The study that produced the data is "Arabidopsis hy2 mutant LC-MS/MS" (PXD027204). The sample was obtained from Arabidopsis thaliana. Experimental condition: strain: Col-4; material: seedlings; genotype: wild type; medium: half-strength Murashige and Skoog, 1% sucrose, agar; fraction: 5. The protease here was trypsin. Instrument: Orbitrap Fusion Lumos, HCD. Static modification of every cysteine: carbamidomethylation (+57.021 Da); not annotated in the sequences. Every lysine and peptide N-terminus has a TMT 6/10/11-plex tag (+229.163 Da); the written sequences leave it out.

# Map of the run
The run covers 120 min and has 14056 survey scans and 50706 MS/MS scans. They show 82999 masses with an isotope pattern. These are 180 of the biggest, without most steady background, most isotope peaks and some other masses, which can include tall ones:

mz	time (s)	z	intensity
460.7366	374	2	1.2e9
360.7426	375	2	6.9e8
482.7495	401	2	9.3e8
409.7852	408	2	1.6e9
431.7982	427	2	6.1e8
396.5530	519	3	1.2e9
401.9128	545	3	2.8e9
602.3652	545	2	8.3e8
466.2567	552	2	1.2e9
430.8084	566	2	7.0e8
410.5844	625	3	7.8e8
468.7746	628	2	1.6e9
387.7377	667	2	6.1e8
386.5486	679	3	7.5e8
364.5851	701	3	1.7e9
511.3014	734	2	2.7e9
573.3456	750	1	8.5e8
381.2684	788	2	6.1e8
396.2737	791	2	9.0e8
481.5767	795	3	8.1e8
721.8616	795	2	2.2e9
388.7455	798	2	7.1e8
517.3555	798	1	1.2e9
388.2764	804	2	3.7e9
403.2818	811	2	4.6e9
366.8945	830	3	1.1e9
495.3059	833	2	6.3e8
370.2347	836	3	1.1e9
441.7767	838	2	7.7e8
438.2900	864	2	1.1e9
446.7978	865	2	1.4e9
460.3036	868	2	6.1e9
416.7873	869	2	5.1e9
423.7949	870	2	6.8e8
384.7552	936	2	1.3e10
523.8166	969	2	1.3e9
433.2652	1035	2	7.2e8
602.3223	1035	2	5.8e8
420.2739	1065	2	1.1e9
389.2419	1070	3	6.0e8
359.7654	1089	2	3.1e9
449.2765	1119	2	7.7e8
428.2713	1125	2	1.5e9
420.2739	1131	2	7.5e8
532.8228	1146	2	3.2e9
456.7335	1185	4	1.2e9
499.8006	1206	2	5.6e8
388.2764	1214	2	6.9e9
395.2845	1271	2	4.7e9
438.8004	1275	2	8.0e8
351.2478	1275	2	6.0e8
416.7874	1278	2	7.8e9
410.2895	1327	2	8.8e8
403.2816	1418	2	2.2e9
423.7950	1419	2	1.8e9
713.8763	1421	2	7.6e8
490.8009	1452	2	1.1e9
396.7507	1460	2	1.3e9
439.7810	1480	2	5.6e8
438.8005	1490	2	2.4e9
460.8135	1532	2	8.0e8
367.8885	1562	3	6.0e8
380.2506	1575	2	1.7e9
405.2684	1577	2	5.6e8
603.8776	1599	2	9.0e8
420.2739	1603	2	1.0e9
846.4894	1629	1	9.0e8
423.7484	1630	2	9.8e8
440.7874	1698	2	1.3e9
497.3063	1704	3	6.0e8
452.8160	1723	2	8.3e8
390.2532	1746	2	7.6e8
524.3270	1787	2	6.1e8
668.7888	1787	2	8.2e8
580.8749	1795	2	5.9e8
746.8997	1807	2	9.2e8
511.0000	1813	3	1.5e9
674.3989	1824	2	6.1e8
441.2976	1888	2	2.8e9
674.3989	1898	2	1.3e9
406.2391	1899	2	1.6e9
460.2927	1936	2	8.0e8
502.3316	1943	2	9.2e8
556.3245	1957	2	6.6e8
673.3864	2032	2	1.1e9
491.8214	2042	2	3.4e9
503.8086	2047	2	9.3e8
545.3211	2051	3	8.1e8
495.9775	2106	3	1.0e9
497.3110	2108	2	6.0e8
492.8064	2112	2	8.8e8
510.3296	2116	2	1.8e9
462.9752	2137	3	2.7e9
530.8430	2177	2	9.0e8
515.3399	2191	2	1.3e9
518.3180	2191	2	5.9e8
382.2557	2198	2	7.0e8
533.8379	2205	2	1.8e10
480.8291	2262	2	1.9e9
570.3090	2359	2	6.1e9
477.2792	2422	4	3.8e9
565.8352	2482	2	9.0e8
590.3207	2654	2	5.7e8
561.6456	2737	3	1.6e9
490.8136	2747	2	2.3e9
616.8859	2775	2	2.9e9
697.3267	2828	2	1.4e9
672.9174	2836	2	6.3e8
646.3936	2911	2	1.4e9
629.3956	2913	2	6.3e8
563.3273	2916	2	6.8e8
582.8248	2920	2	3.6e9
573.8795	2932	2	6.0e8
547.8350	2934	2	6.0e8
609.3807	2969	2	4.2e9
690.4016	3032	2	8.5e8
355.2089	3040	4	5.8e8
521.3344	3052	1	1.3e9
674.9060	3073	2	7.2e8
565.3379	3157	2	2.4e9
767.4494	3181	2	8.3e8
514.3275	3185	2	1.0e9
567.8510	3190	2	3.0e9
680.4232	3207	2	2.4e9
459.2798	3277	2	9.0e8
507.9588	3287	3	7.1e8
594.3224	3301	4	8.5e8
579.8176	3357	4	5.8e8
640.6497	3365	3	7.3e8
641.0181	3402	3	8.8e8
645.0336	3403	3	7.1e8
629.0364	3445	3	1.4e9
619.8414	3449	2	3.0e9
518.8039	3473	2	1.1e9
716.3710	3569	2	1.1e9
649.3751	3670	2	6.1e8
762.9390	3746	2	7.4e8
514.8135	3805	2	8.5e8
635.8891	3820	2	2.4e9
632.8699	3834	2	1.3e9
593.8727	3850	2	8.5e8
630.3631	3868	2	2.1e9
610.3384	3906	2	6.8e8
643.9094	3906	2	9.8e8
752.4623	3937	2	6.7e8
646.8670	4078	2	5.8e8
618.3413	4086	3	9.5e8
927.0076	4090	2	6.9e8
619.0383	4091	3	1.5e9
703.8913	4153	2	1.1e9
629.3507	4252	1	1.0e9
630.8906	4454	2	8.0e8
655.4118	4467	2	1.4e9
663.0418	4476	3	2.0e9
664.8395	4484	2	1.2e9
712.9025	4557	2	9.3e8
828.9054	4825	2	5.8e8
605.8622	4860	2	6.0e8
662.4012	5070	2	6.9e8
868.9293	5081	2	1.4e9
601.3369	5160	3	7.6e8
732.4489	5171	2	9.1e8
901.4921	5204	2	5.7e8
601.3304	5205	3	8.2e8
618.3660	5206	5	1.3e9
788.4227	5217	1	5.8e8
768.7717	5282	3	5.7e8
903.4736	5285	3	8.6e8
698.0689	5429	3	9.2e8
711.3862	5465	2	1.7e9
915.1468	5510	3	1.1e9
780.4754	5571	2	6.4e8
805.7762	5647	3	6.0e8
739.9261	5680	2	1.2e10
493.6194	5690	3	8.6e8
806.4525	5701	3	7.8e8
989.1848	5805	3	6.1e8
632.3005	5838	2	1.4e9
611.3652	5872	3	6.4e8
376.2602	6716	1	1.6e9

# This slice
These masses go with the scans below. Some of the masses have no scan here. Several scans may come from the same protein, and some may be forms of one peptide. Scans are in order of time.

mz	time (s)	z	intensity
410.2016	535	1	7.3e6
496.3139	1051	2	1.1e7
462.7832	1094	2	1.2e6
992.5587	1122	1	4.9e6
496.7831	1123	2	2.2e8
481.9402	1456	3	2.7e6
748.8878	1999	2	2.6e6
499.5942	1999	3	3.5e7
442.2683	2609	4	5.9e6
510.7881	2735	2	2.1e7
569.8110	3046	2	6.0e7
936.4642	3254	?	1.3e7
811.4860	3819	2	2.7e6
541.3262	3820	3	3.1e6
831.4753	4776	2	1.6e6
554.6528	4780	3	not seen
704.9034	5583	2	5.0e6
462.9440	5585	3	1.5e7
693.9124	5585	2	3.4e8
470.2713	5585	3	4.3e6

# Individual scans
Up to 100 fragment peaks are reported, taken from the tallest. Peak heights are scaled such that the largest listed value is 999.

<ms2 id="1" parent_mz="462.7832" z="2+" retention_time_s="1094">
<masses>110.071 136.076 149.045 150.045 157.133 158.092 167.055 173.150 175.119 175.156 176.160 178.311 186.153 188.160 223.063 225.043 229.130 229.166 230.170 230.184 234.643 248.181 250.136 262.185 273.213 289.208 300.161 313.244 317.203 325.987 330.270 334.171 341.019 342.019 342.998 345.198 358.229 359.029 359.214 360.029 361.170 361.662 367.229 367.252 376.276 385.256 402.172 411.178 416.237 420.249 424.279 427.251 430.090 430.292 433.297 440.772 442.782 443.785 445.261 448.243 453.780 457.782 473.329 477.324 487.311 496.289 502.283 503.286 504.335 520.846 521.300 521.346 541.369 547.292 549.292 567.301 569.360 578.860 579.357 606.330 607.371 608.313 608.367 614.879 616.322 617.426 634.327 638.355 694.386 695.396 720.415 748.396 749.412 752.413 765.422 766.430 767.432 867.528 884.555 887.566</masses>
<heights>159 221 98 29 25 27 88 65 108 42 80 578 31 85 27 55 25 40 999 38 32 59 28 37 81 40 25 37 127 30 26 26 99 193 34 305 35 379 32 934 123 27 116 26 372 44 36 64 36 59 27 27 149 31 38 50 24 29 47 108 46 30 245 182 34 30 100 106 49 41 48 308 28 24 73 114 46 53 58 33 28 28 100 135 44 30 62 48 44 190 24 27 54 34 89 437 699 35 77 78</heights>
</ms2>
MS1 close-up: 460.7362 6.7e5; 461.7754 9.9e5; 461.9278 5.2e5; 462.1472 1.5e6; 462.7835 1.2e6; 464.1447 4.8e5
Top candidate: unassigned

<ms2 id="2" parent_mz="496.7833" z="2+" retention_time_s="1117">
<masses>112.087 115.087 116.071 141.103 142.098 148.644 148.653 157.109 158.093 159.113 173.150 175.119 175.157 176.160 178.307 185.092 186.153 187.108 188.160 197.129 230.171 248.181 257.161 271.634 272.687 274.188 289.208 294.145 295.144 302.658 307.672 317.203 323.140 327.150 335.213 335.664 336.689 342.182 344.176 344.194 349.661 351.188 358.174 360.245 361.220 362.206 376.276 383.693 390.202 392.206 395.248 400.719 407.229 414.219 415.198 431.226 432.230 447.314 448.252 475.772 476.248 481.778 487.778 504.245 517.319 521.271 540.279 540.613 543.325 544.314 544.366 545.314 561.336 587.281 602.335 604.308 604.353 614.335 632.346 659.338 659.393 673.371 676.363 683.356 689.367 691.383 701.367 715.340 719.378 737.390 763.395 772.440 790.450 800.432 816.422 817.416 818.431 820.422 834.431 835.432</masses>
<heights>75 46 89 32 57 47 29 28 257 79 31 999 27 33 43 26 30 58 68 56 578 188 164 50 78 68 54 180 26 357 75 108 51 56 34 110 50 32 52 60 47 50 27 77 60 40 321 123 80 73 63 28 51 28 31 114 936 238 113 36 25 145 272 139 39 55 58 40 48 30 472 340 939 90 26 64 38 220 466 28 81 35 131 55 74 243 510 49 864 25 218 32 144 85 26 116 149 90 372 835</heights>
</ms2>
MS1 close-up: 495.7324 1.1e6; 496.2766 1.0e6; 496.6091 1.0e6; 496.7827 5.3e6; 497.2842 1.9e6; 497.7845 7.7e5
Top candidate: SDISSVR (almost certain, 99%)
Annotated peaks: 112.087: imm. R-NH3, 157.109: y1-H2O+, 158.093: y1-NH3+, 159.113: internal SV-CO, 175.119: y1+, 187.108: internal SV, 230.171: whole tag, 257.161: y2-NH3+, 274.188: y2+, 289.208: a1+, 317.203: b1+, 344.194: y3-NH3+, 361.220: y3+, 414.219: b2-H2O+, 431.226: y4-NH3+, 432.230: b2+, 448.252: y4+, 487.778: precursor-H2O++, 517.319: a3+, 543.325: y5-H2O+, 544.314: y5-NH3+, 545.314: b3+, 561.336: y5+, 604.353: a4+, 614.335: b4-H2O+, 632.346: b4+, 659.338: y6-NH3+, 676.363: y6+, 691.383: a5+, 701.367: b5-H2O+, 719.378: b5+, 800.432: b6-H2O+

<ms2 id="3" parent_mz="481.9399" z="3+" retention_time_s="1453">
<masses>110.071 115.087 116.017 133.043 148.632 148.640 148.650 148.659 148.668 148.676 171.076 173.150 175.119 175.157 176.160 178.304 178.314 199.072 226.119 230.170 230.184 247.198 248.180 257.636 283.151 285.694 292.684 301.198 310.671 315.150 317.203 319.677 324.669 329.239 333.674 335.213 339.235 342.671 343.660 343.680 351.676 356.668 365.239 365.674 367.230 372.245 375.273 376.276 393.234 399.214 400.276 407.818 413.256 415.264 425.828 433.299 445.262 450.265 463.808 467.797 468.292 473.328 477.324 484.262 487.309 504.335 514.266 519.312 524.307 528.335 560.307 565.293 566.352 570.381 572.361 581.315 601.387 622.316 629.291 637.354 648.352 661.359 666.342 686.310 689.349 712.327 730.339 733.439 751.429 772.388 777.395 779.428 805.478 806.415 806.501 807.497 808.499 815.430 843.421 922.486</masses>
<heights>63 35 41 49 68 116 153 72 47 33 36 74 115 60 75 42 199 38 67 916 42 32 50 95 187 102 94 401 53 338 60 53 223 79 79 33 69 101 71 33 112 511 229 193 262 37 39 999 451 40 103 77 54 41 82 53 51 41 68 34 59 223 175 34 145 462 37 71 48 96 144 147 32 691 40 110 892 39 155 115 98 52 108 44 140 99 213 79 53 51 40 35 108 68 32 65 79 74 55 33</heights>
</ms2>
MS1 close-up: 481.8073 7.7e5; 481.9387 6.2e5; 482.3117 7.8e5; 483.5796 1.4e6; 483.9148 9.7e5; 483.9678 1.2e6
Top candidate: HM(ox)DTLPQK (almost certain, 99%)
Annotated peaks: 110.071: imm. H, 230.170: whole tag, 257.636: b2++, 292.684: y3-NH3++, 301.198: y3++, 315.150: b3++, 339.235: a1+, 356.668: b4-H2O++, 365.674: b4++, 367.230: b1+, 376.276: y1+, 450.265: b2-CH4SO+, 487.309: y2-NH3+, 504.335: y2+, 514.266: b2+, 565.293: b3-CH4SO+, 601.387: y3+, 629.291: b3+, 666.342: b4-CH4SO+, 712.327: b4-H2O+, 730.339: b4+, 779.428: b5-CH4SO+, 815.430: a5+, 843.421: b5+

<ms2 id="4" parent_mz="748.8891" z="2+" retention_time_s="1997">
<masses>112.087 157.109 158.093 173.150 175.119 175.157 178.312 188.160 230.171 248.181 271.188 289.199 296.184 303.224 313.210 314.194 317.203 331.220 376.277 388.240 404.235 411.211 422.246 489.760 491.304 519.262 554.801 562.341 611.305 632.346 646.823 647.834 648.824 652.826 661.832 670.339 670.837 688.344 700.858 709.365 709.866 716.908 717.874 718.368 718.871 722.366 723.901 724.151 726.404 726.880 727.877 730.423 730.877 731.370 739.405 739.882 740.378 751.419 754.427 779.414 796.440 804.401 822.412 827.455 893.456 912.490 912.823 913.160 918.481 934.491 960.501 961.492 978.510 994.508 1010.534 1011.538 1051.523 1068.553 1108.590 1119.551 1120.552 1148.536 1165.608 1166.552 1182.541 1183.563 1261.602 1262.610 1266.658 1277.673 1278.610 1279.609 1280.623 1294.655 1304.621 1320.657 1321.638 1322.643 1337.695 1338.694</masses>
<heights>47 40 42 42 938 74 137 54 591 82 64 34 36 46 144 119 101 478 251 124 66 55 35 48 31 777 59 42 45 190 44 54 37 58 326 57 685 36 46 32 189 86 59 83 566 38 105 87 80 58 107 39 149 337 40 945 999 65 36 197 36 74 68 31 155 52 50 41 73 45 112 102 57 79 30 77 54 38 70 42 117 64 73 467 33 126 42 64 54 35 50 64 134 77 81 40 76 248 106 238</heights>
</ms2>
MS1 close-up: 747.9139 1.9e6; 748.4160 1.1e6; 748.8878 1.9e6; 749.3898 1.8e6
Top candidate: SSDLFNTGDRR (almost certain, 99%)
Annotated peaks: 112.087: imm. R-NH3, 157.109: y1-H2O+, 158.093: y1-NH3+, 175.119: y1+, 230.171: whole tag, 313.210: y2-H2O+, 314.194: y2-NH3+, 317.203: b1+, 331.220: y2+, 404.235: b2+, 489.760: y8++, 519.262: b3+, 632.346: b4+, 652.826: b10-H2O++, 661.832: b10++, 739.882: precursor-H2O++, 740.378: precursor-NH3++, 751.419: a5+, 779.414: b5+, 893.456: b6+, 960.501: y8-H2O+, 961.492: y8-NH3+, 978.510: y8+, 994.508: b7+, 1051.523: b8+, 1148.536: b9-H2O+, 1166.552: b9+

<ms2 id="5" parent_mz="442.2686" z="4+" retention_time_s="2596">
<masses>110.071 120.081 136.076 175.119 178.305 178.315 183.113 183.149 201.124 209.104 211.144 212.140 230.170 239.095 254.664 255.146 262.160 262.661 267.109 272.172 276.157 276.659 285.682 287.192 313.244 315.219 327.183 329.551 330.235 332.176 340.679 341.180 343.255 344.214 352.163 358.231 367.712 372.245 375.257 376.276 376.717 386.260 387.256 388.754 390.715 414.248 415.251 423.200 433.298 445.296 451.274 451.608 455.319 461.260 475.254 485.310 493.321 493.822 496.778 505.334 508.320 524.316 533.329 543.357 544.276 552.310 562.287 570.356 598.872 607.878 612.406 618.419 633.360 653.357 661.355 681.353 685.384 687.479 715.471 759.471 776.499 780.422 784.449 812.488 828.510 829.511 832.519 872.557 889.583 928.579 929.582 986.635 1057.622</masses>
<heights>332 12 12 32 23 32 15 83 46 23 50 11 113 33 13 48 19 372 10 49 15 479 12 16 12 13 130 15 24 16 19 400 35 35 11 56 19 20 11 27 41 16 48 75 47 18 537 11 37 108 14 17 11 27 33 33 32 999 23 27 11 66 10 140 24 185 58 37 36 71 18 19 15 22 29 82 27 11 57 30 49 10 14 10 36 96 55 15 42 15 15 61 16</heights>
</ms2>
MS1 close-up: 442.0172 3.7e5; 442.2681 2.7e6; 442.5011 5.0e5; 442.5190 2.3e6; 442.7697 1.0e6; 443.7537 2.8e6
Top candidate: GAGHEVPLFKPR (almost certain, 99%)
Annotated peaks: 110.071: imm. H, 120.081: imm. F, 175.119: y1+, 183.149: internal PL-CO, 211.144: internal PL, 230.170: whole tag, 255.146: y2-NH3+, 267.109: internal HE, 272.172: y2+, 276.659: b4++, 287.192: b1+, 315.219: y3++, 329.551: y6+++, 330.235: a2+, 332.176: b5-H2O++, 341.180: b5++, 358.231: b2+, 387.256: a3+, 388.754: y4++, 390.715: b6++, 415.251: b3+, 423.200: internal GHEV, 445.296: y5++, 451.274: y9+++, 451.608: y9+++ 13C, 455.319: internal KP, 485.310: y6-NH3++, 493.822: y6++, 505.334: internal FK, 524.316: a4+, 543.357: y7++, 552.310: b4+, 598.872: y8-H2O++, 607.878: y8++, 612.406: y3-NH3+, 618.419: internal LFK, 653.357: a5+, 681.353: b5+, 715.471: internal PLFK, 759.471: y4-NH3+, 776.499: y4+, 780.422: b6+, 872.557: y5-NH3+, 889.583: y5+, 986.635: y6+

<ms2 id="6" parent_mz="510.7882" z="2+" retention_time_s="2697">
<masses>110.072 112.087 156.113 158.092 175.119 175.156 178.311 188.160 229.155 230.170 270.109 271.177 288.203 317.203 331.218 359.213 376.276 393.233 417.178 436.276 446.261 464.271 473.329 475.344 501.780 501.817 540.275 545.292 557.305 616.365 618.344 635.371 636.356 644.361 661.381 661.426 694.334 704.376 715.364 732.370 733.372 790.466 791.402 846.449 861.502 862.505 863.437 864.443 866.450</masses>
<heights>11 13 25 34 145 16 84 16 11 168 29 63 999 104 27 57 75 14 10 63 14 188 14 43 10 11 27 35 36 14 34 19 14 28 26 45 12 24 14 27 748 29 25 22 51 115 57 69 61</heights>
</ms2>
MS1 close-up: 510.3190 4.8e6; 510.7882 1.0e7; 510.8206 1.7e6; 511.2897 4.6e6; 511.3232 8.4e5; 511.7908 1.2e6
Top candidate: SFPGDLR (highly likely, 90%)
Annotated peaks: 112.087: imm. R-NH3, 158.092: y1-NH3+, 175.119: y1+, 230.170: whole tag, 270.109: internal PGD, 271.177: y2-NH3+, 288.203: y2+, 317.203: b1+, 417.178: internal FPGD, 436.276: a2+, 446.261: b2-H2O+, 464.271: b2+, 501.780: precursor-H2O++, 540.275: y5-NH3+, 557.305: y5+, 618.344: b4+, 704.376: y6+, 715.364: b5-H2O+, 733.372: b5+, 846.449: b6+

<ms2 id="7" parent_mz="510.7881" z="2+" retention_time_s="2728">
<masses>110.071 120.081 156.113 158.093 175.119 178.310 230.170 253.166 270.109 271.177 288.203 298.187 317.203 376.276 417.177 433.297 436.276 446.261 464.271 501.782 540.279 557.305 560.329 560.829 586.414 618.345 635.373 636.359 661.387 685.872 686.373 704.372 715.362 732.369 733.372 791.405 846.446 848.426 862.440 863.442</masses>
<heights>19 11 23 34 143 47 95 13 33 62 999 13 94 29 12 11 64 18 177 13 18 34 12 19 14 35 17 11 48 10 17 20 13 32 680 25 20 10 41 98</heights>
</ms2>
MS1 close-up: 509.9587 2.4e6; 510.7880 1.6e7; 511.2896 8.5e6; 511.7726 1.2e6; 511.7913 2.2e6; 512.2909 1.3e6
The same precursor as scan 6. The peaks in common include that scan's b1+, b2+, b4+, b5+, y1+, y2+, y5+ and y6+.
Top candidate: SFPGDLR (highly likely, 90%)
Annotated peaks: 120.081: imm. F, 158.093: y1-NH3+, 175.119: y1+, 230.170: whole tag, 270.109: internal PGD, 271.177: y2-NH3+, 288.203: y2+, 317.203: b1+, 417.177: internal FPGD, 436.276: a2+, 446.261: b2-H2O+, 464.271: b2+, 501.782: precursor-H2O++, 540.279: y5-NH3+, 557.305: y5+, 618.345: b4+, 704.372: y6+, 715.362: b5-H2O+, 733.372: b5+

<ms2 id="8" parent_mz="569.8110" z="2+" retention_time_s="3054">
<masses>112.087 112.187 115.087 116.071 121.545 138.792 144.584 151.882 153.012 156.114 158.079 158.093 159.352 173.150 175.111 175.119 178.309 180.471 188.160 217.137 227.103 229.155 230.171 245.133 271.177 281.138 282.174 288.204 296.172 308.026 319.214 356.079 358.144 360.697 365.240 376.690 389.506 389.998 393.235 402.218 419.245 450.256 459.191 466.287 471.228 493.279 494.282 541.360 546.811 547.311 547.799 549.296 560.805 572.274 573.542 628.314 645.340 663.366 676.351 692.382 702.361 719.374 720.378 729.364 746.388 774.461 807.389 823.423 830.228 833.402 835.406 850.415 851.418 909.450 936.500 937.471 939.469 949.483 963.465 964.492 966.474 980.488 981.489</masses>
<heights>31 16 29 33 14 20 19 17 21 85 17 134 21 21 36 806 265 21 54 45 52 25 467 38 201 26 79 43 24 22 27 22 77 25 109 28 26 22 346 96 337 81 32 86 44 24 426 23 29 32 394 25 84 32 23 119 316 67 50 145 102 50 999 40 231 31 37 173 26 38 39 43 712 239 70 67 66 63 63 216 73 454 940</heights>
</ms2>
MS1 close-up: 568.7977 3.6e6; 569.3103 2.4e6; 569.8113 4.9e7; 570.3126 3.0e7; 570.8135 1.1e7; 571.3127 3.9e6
Top candidate: YTPEMLR (almost certain, 98%)
Annotated peaks: 112.087: imm. R-NH3, 158.093: y1-NH3+, 175.119: y1+, 217.137: internal ML-CO, 227.103: internal PE, 230.171: whole tag, 245.133: internal ML, 271.177: y2-NH3+, 288.204: y2+, 358.144: internal PEM, 365.240: a1+, 393.235: b1+, 402.218: y3-NH3+, 419.245: y3+, 459.191: internal TPEM, 466.287: a2+, 471.228: internal PEML, 494.282: b2+, 560.805: precursor-H2O++, 628.314: y5-NH3+, 645.340: y5+, 692.382: a4+, 702.361: b4-H2O+, 720.378: b4+, 729.364: y6-NH3+, 746.388: y6+, 823.423: a5+, 833.402: b5-H2O+, 851.418: b5+

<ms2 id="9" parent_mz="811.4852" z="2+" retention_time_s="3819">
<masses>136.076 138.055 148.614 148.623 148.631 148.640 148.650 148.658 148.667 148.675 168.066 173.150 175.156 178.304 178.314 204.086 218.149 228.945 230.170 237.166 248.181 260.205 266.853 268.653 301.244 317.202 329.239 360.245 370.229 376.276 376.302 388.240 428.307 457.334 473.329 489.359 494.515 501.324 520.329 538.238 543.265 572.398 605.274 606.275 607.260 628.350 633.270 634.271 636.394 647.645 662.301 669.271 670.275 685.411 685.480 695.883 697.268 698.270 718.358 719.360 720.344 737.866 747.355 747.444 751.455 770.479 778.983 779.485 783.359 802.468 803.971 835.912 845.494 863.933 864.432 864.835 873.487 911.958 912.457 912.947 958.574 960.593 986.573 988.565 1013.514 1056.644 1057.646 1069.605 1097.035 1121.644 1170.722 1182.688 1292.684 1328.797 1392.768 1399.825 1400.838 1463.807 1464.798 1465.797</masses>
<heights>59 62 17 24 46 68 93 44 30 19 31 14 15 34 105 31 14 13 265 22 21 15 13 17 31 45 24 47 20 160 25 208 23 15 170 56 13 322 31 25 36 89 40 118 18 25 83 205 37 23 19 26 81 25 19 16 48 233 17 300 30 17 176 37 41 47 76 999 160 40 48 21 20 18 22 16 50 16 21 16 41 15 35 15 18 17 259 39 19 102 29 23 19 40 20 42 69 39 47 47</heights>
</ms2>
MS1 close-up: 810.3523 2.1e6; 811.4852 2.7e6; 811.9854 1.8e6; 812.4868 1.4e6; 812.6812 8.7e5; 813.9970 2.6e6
Top candidate: SALPSSTIM(ox)IK (almost certain, 99%)
Annotated peaks: 230.170: whole tag, 317.202: b1+, 360.245: a2+, 370.229: b2-H2O+, 376.276: y1+, 388.240: b2+, 473.329: a3+, 489.359: y2+, 501.324: b3+, 572.398: y3-CH4SO+, 636.394: y3+, 685.411: b5+, 685.480: y4-CH4SO+, 779.485: precursor-CH4SO++, 845.494: a7+, 873.487: b7+, 958.574: a8+, 960.593: y7-CH4SO+, 986.573: b8+, 1057.646: y8-CH4SO+, 1069.605: b9-CH4SO+, 1121.644: y8+, 1182.688: b10-CH4SO+

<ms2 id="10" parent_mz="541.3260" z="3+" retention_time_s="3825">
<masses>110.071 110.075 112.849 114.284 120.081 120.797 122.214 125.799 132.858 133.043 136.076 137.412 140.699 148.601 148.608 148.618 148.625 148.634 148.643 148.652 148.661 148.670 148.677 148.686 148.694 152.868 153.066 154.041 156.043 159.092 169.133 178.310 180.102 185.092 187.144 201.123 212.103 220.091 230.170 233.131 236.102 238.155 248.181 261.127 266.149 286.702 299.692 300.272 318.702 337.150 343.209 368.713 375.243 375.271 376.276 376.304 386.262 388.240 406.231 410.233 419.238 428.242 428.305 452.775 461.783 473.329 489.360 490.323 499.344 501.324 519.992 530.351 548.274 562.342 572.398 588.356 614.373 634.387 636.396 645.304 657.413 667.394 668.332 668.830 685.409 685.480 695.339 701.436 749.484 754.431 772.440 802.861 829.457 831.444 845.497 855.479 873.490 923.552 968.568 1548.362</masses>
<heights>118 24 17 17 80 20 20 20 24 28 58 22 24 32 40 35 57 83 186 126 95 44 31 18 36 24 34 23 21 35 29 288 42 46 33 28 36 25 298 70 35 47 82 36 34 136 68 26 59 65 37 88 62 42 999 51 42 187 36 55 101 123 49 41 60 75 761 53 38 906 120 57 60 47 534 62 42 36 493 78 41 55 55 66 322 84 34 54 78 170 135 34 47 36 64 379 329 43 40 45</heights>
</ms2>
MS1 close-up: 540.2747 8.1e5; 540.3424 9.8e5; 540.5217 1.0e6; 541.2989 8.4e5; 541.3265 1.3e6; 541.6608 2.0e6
The same neutral mass as scan 9, in a different charge state and at about the same time. Shared peaks include scan 9's b2+, b3+, b5+, b7+, y1+, y2+ and y3+.
Top candidate: SALPSSTIM(ox)IK (almost certain, 99%)
Annotated peaks: 185.092: internal PS, 230.170: whole tag, 233.131: internal IM(ox)-CO, 261.127: internal IM(ox), 286.702: y3-CH4SO++, 318.702: y3++, 375.243: y4++, 376.276: y1+, 388.240: b2+, 473.329: a3+, 489.360: y2+, 501.324: b3+, 519.992: precursor-CH4SO+++, 572.398: y3-CH4SO+, 636.396: y3+, 657.413: a5+, 667.394: b5-H2O+, 685.409: b5+, 685.480: y4-CH4SO+, 749.484: y4+, 754.431: b6-H2O+, 772.440: b6+, 845.497: a7+, 855.479: b7-H2O+, 873.490: b7+, 968.568: b8-H2O+

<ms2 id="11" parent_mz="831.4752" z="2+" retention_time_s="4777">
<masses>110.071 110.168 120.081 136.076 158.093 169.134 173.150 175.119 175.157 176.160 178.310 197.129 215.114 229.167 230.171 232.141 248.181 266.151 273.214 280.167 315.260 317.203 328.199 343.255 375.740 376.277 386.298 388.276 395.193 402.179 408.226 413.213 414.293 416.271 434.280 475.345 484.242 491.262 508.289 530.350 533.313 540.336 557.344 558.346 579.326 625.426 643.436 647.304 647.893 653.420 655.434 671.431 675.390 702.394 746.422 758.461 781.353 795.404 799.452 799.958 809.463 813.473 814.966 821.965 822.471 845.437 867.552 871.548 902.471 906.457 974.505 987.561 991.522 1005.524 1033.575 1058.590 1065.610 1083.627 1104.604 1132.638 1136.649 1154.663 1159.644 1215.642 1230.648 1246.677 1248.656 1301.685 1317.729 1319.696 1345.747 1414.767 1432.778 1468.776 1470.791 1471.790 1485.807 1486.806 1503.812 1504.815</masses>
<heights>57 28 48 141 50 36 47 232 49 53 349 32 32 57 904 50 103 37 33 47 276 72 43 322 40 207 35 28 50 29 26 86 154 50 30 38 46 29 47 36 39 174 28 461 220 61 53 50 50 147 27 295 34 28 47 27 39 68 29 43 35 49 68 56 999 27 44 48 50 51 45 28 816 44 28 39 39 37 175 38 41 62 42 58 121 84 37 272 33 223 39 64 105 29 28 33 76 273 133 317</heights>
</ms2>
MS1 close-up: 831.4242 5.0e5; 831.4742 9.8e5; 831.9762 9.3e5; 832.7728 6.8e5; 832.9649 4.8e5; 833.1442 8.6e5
Top candidate: SVSTAASSLVQNLR (almost certain, 99%)
Annotated peaks: 158.093: y1-NH3+, 175.119: y1+, 230.171: whole tag, 317.203: b1+, 388.276: a2+, 416.271: b2+, 675.390: b5+, 746.422: b6+, 822.471: precursor-H2O++, 987.561: y9+, 1033.575: b9+, 1058.590: y10+, 1132.638: b10+, 1159.644: y11+, 1246.677: y12+, 1345.747: y13+, 1470.791: b13-NH3+, 1471.790: b13-NH3+ 13C

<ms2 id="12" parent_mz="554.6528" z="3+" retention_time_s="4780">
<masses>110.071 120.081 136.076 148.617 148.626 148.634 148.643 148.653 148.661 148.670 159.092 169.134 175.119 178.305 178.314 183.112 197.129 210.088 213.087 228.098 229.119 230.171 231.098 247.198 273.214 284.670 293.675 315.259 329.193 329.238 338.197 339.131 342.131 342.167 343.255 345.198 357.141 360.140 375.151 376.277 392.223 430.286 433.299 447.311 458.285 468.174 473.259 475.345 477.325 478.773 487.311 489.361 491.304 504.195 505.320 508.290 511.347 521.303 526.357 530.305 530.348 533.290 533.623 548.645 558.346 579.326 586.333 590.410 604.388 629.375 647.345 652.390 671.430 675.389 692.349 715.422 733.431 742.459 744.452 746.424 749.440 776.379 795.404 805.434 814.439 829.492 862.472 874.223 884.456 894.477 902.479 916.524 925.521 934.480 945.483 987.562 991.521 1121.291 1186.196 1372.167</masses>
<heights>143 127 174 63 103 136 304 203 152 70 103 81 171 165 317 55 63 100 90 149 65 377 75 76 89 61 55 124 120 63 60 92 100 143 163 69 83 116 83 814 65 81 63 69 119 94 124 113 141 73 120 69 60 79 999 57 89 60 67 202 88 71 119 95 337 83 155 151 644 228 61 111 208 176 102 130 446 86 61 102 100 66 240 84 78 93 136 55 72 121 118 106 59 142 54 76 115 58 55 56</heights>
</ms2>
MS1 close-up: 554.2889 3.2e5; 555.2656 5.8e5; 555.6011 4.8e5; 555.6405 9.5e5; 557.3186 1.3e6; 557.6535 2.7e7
Same neutral mass as scan 11, in a different charge state and at about the same time. The peaks in common include that scan's b5+, b6+, y1+ and y9+.
Top candidate: SVSTAASSLVQNLR (highly likely, 90%)
Annotated peaks: 175.119: y1+, 230.171: whole tag, 530.305: y4+, 548.645: precursor-H2O+++, 629.375: y5+, 675.389: b5+, 742.459: y6+, 746.424: b6+, 829.492: y7+, 902.479: b8-H2O+, 916.524: y8+, 987.562: y9+

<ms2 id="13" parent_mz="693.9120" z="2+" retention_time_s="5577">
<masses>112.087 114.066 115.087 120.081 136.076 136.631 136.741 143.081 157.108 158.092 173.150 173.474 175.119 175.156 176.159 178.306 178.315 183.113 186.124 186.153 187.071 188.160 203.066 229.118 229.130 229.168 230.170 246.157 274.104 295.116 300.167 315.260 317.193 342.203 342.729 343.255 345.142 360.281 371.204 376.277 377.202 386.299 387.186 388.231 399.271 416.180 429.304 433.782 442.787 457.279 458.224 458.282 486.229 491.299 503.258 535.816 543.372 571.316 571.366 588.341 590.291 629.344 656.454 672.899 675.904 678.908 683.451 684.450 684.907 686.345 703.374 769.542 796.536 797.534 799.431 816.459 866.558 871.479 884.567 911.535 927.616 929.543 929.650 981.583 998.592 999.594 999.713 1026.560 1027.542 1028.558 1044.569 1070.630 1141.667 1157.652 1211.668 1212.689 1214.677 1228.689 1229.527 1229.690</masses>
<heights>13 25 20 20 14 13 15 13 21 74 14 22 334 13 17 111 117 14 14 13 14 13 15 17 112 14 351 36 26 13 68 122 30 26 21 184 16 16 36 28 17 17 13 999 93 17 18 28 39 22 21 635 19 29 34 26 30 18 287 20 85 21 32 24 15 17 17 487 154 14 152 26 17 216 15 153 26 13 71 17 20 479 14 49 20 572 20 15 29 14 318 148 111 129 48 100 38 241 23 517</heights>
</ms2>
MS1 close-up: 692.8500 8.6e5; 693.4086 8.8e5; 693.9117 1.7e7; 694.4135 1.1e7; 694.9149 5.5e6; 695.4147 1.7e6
Top candidate: LDLLLSDAAAR (almost certain, 99%)
Annotated peaks: 112.087: imm. R-NH3, 115.087: internal AA-CO, 143.081: internal AA, 157.108: y1-H2O+, 158.092: y1-NH3+, 175.119: y1+, 187.071: internal DA, 203.066: internal SD, 229.118: internal DL, 229.130: y2-NH3+, 230.170: whole tag, 246.157: y2+, 274.104: internal SDA, 300.167: y3-NH3+, 315.260: a1+, 317.193: y3+, 342.203: internal DLL, 343.255: b1+, 345.142: internal SDAA, 371.204: y4-NH3+, 387.186: internal LSDA, 388.231: y4+, 458.282: b2+, 486.229: y5-NH3+, 503.258: y5+, 543.372: a3+, 571.366: b3+, 590.291: y6+, 656.454: a4+, 684.450: b4+, 684.907: precursor-H2O++, 686.345: y7-NH3+, 703.374: y7+, 769.542: a5+, 797.534: b5+, 799.431: y8-NH3+, 816.459: y8+, 866.558: b6-H2O+, 884.567: b6+, 911.535: y9-H2O+, 929.543: y9+, 981.583: b7-H2O+, 999.594: b7+, 1026.560: y10-H2O+, 1027.542: y10-NH3+, 1044.569: y10+, 1070.630: b8+, 1141.667: b9+

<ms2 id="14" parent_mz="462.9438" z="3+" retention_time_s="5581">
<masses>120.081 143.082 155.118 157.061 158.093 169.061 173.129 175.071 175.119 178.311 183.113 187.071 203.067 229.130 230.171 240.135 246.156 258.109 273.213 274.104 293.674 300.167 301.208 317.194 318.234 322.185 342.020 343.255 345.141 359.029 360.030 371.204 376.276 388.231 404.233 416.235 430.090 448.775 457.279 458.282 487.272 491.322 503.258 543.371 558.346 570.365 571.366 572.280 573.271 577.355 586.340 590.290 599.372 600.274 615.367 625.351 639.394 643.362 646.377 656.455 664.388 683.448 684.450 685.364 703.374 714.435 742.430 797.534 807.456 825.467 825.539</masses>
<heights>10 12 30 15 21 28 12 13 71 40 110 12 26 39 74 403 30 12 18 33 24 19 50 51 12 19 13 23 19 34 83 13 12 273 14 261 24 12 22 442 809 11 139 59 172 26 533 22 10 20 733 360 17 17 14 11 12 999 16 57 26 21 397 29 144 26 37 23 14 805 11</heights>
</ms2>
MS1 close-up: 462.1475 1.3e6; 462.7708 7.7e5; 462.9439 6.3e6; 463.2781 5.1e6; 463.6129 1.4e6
Same neutral mass as scan 13, at another charge and at about the same time. Shared peaks include that scan's b5+, y1+, y2+, y3+, y4+, y5+, y6+ and y7+.
Top candidate: LDLLLSDAAAR (almost certain, 99%)
Annotated peaks: 158.093: y1-NH3+, 175.119: y1+, 229.130: y2-NH3+, 230.171: whole tag, 246.156: y2+, 258.109: internal DAA, 274.104: internal SDA, 300.167: y3-NH3+, 317.194: y3+, 343.255: b1+, 345.141: internal SDAA, 371.204: y4-NH3+, 388.231: y4+, 458.282: b2+, 503.258: y5+, 543.371: a3+, 571.366: b3+, 572.280: y6-H2O+, 590.290: y6+, 656.455: a4+, 684.450: b4+, 685.364: y7-H2O+, 703.374: y7+, 797.534: b5+

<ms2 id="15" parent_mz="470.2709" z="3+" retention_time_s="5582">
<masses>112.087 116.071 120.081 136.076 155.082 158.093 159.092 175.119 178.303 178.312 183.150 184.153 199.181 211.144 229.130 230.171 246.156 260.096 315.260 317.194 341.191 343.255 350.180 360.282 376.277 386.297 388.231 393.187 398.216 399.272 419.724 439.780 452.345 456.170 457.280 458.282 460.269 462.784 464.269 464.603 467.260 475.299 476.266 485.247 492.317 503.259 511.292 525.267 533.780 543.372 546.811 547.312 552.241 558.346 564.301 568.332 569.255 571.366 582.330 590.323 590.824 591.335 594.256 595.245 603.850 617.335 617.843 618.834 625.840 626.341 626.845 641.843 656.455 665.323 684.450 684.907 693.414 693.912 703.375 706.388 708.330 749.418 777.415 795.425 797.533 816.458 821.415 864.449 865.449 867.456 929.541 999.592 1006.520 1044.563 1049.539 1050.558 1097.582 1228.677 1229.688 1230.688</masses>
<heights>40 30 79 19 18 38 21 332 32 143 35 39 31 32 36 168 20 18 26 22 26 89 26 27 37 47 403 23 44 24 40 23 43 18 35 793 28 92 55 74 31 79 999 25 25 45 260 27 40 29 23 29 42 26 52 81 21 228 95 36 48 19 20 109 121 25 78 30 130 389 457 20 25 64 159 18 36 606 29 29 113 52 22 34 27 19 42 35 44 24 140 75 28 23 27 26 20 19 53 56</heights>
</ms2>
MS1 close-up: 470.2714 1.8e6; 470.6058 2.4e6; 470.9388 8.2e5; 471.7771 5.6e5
Compared with scan 14, the neutral mass is about 21.98 Da heavier. Shared peaks include that scan's b2+, b3+, b4+, b5+, y1+, y2+, y3+ and y4+.
Top candidate: LDLLLSDAAAR + a sodium ion in place of a proton (+21.982 Da) (site open) (highly likely, 90%)
Annotated peaks: 112.087: imm. R-NH3, 158.093: y1-NH3+, 175.119: y1+, 229.130: y2-NH3+, 230.171: whole tag, 246.156: y2+, 315.260: a1+, 317.194: y3+, 343.255: b1+, 388.231: y4+, 419.724: y8++, 458.282: b2+, 464.269: precursor-H2O+++, 464.603: precursor-H2O+++ 13C, 467.260: y9-H2O++, 476.266: y9++, 525.267: y10-NH3++, 533.780: y10++, 543.372: a3+, 571.366: b3+, 595.245: y6-NH3+, 656.455: a4+, 684.450: b4+, 708.330: y7-NH3+, 797.533: b5+, 821.415: y8-NH3+

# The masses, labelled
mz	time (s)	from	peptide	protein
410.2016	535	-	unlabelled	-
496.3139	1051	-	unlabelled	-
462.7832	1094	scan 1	unlabelled	-
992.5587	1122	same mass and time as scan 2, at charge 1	SDISSVR	PURA
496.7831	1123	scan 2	SDISSVR	PURA
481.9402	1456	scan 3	HM(ox)DTLPQK	PURA
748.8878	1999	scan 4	SSDLFNTGDRR	SCPL25
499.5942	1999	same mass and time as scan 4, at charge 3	SSDLFNTGDRR	SCPL25
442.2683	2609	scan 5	GAGHEVPLFKPR	SCPL25
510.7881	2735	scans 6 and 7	SFPGDLR	PURA
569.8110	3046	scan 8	YTPEMLR	PURA
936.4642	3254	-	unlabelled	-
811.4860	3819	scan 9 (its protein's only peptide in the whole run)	SALPSSTIM(ox)IK	CLPR4 (rests on one peptide)
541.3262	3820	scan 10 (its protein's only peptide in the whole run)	SALPSSTIM(ox)IK	CLPR4 (rests on one peptide)
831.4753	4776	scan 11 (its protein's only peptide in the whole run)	SVSTAASSLVQNLR	F13G24.260 (rests on one peptide)
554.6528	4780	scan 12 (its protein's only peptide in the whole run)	SVSTAASSLVQNLR	F13G24.260 (rests on one peptide)
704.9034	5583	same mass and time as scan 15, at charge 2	LDLLLSDAAAR plus a sodium ion in place of a proton (+21.982 Da), site not determined	PURA
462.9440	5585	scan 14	LDLLLSDAAAR	PURA
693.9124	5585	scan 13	LDLLLSDAAAR	PURA
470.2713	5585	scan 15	LDLLLSDAAAR with a sodium ion in place of a proton (+21.982 Da); the site is not settled	PURA

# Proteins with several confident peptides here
- Scans 2, 3, 6, 7, 8, 13, 14 and 15: 5 peptides of Adenylosuccinate synthetase, chloroplastic (PURA, Q96529). These scans cover residues 219-237, 243-249, 422-428 and 445-451 of its 490 residues.
- Scans 4 and 5: 2 peptides of Serine carboxypeptidase-like 25 (SCPL25, Q8L9Y0). These scans cover residues 145-155 and 444-455 of its 473 residues.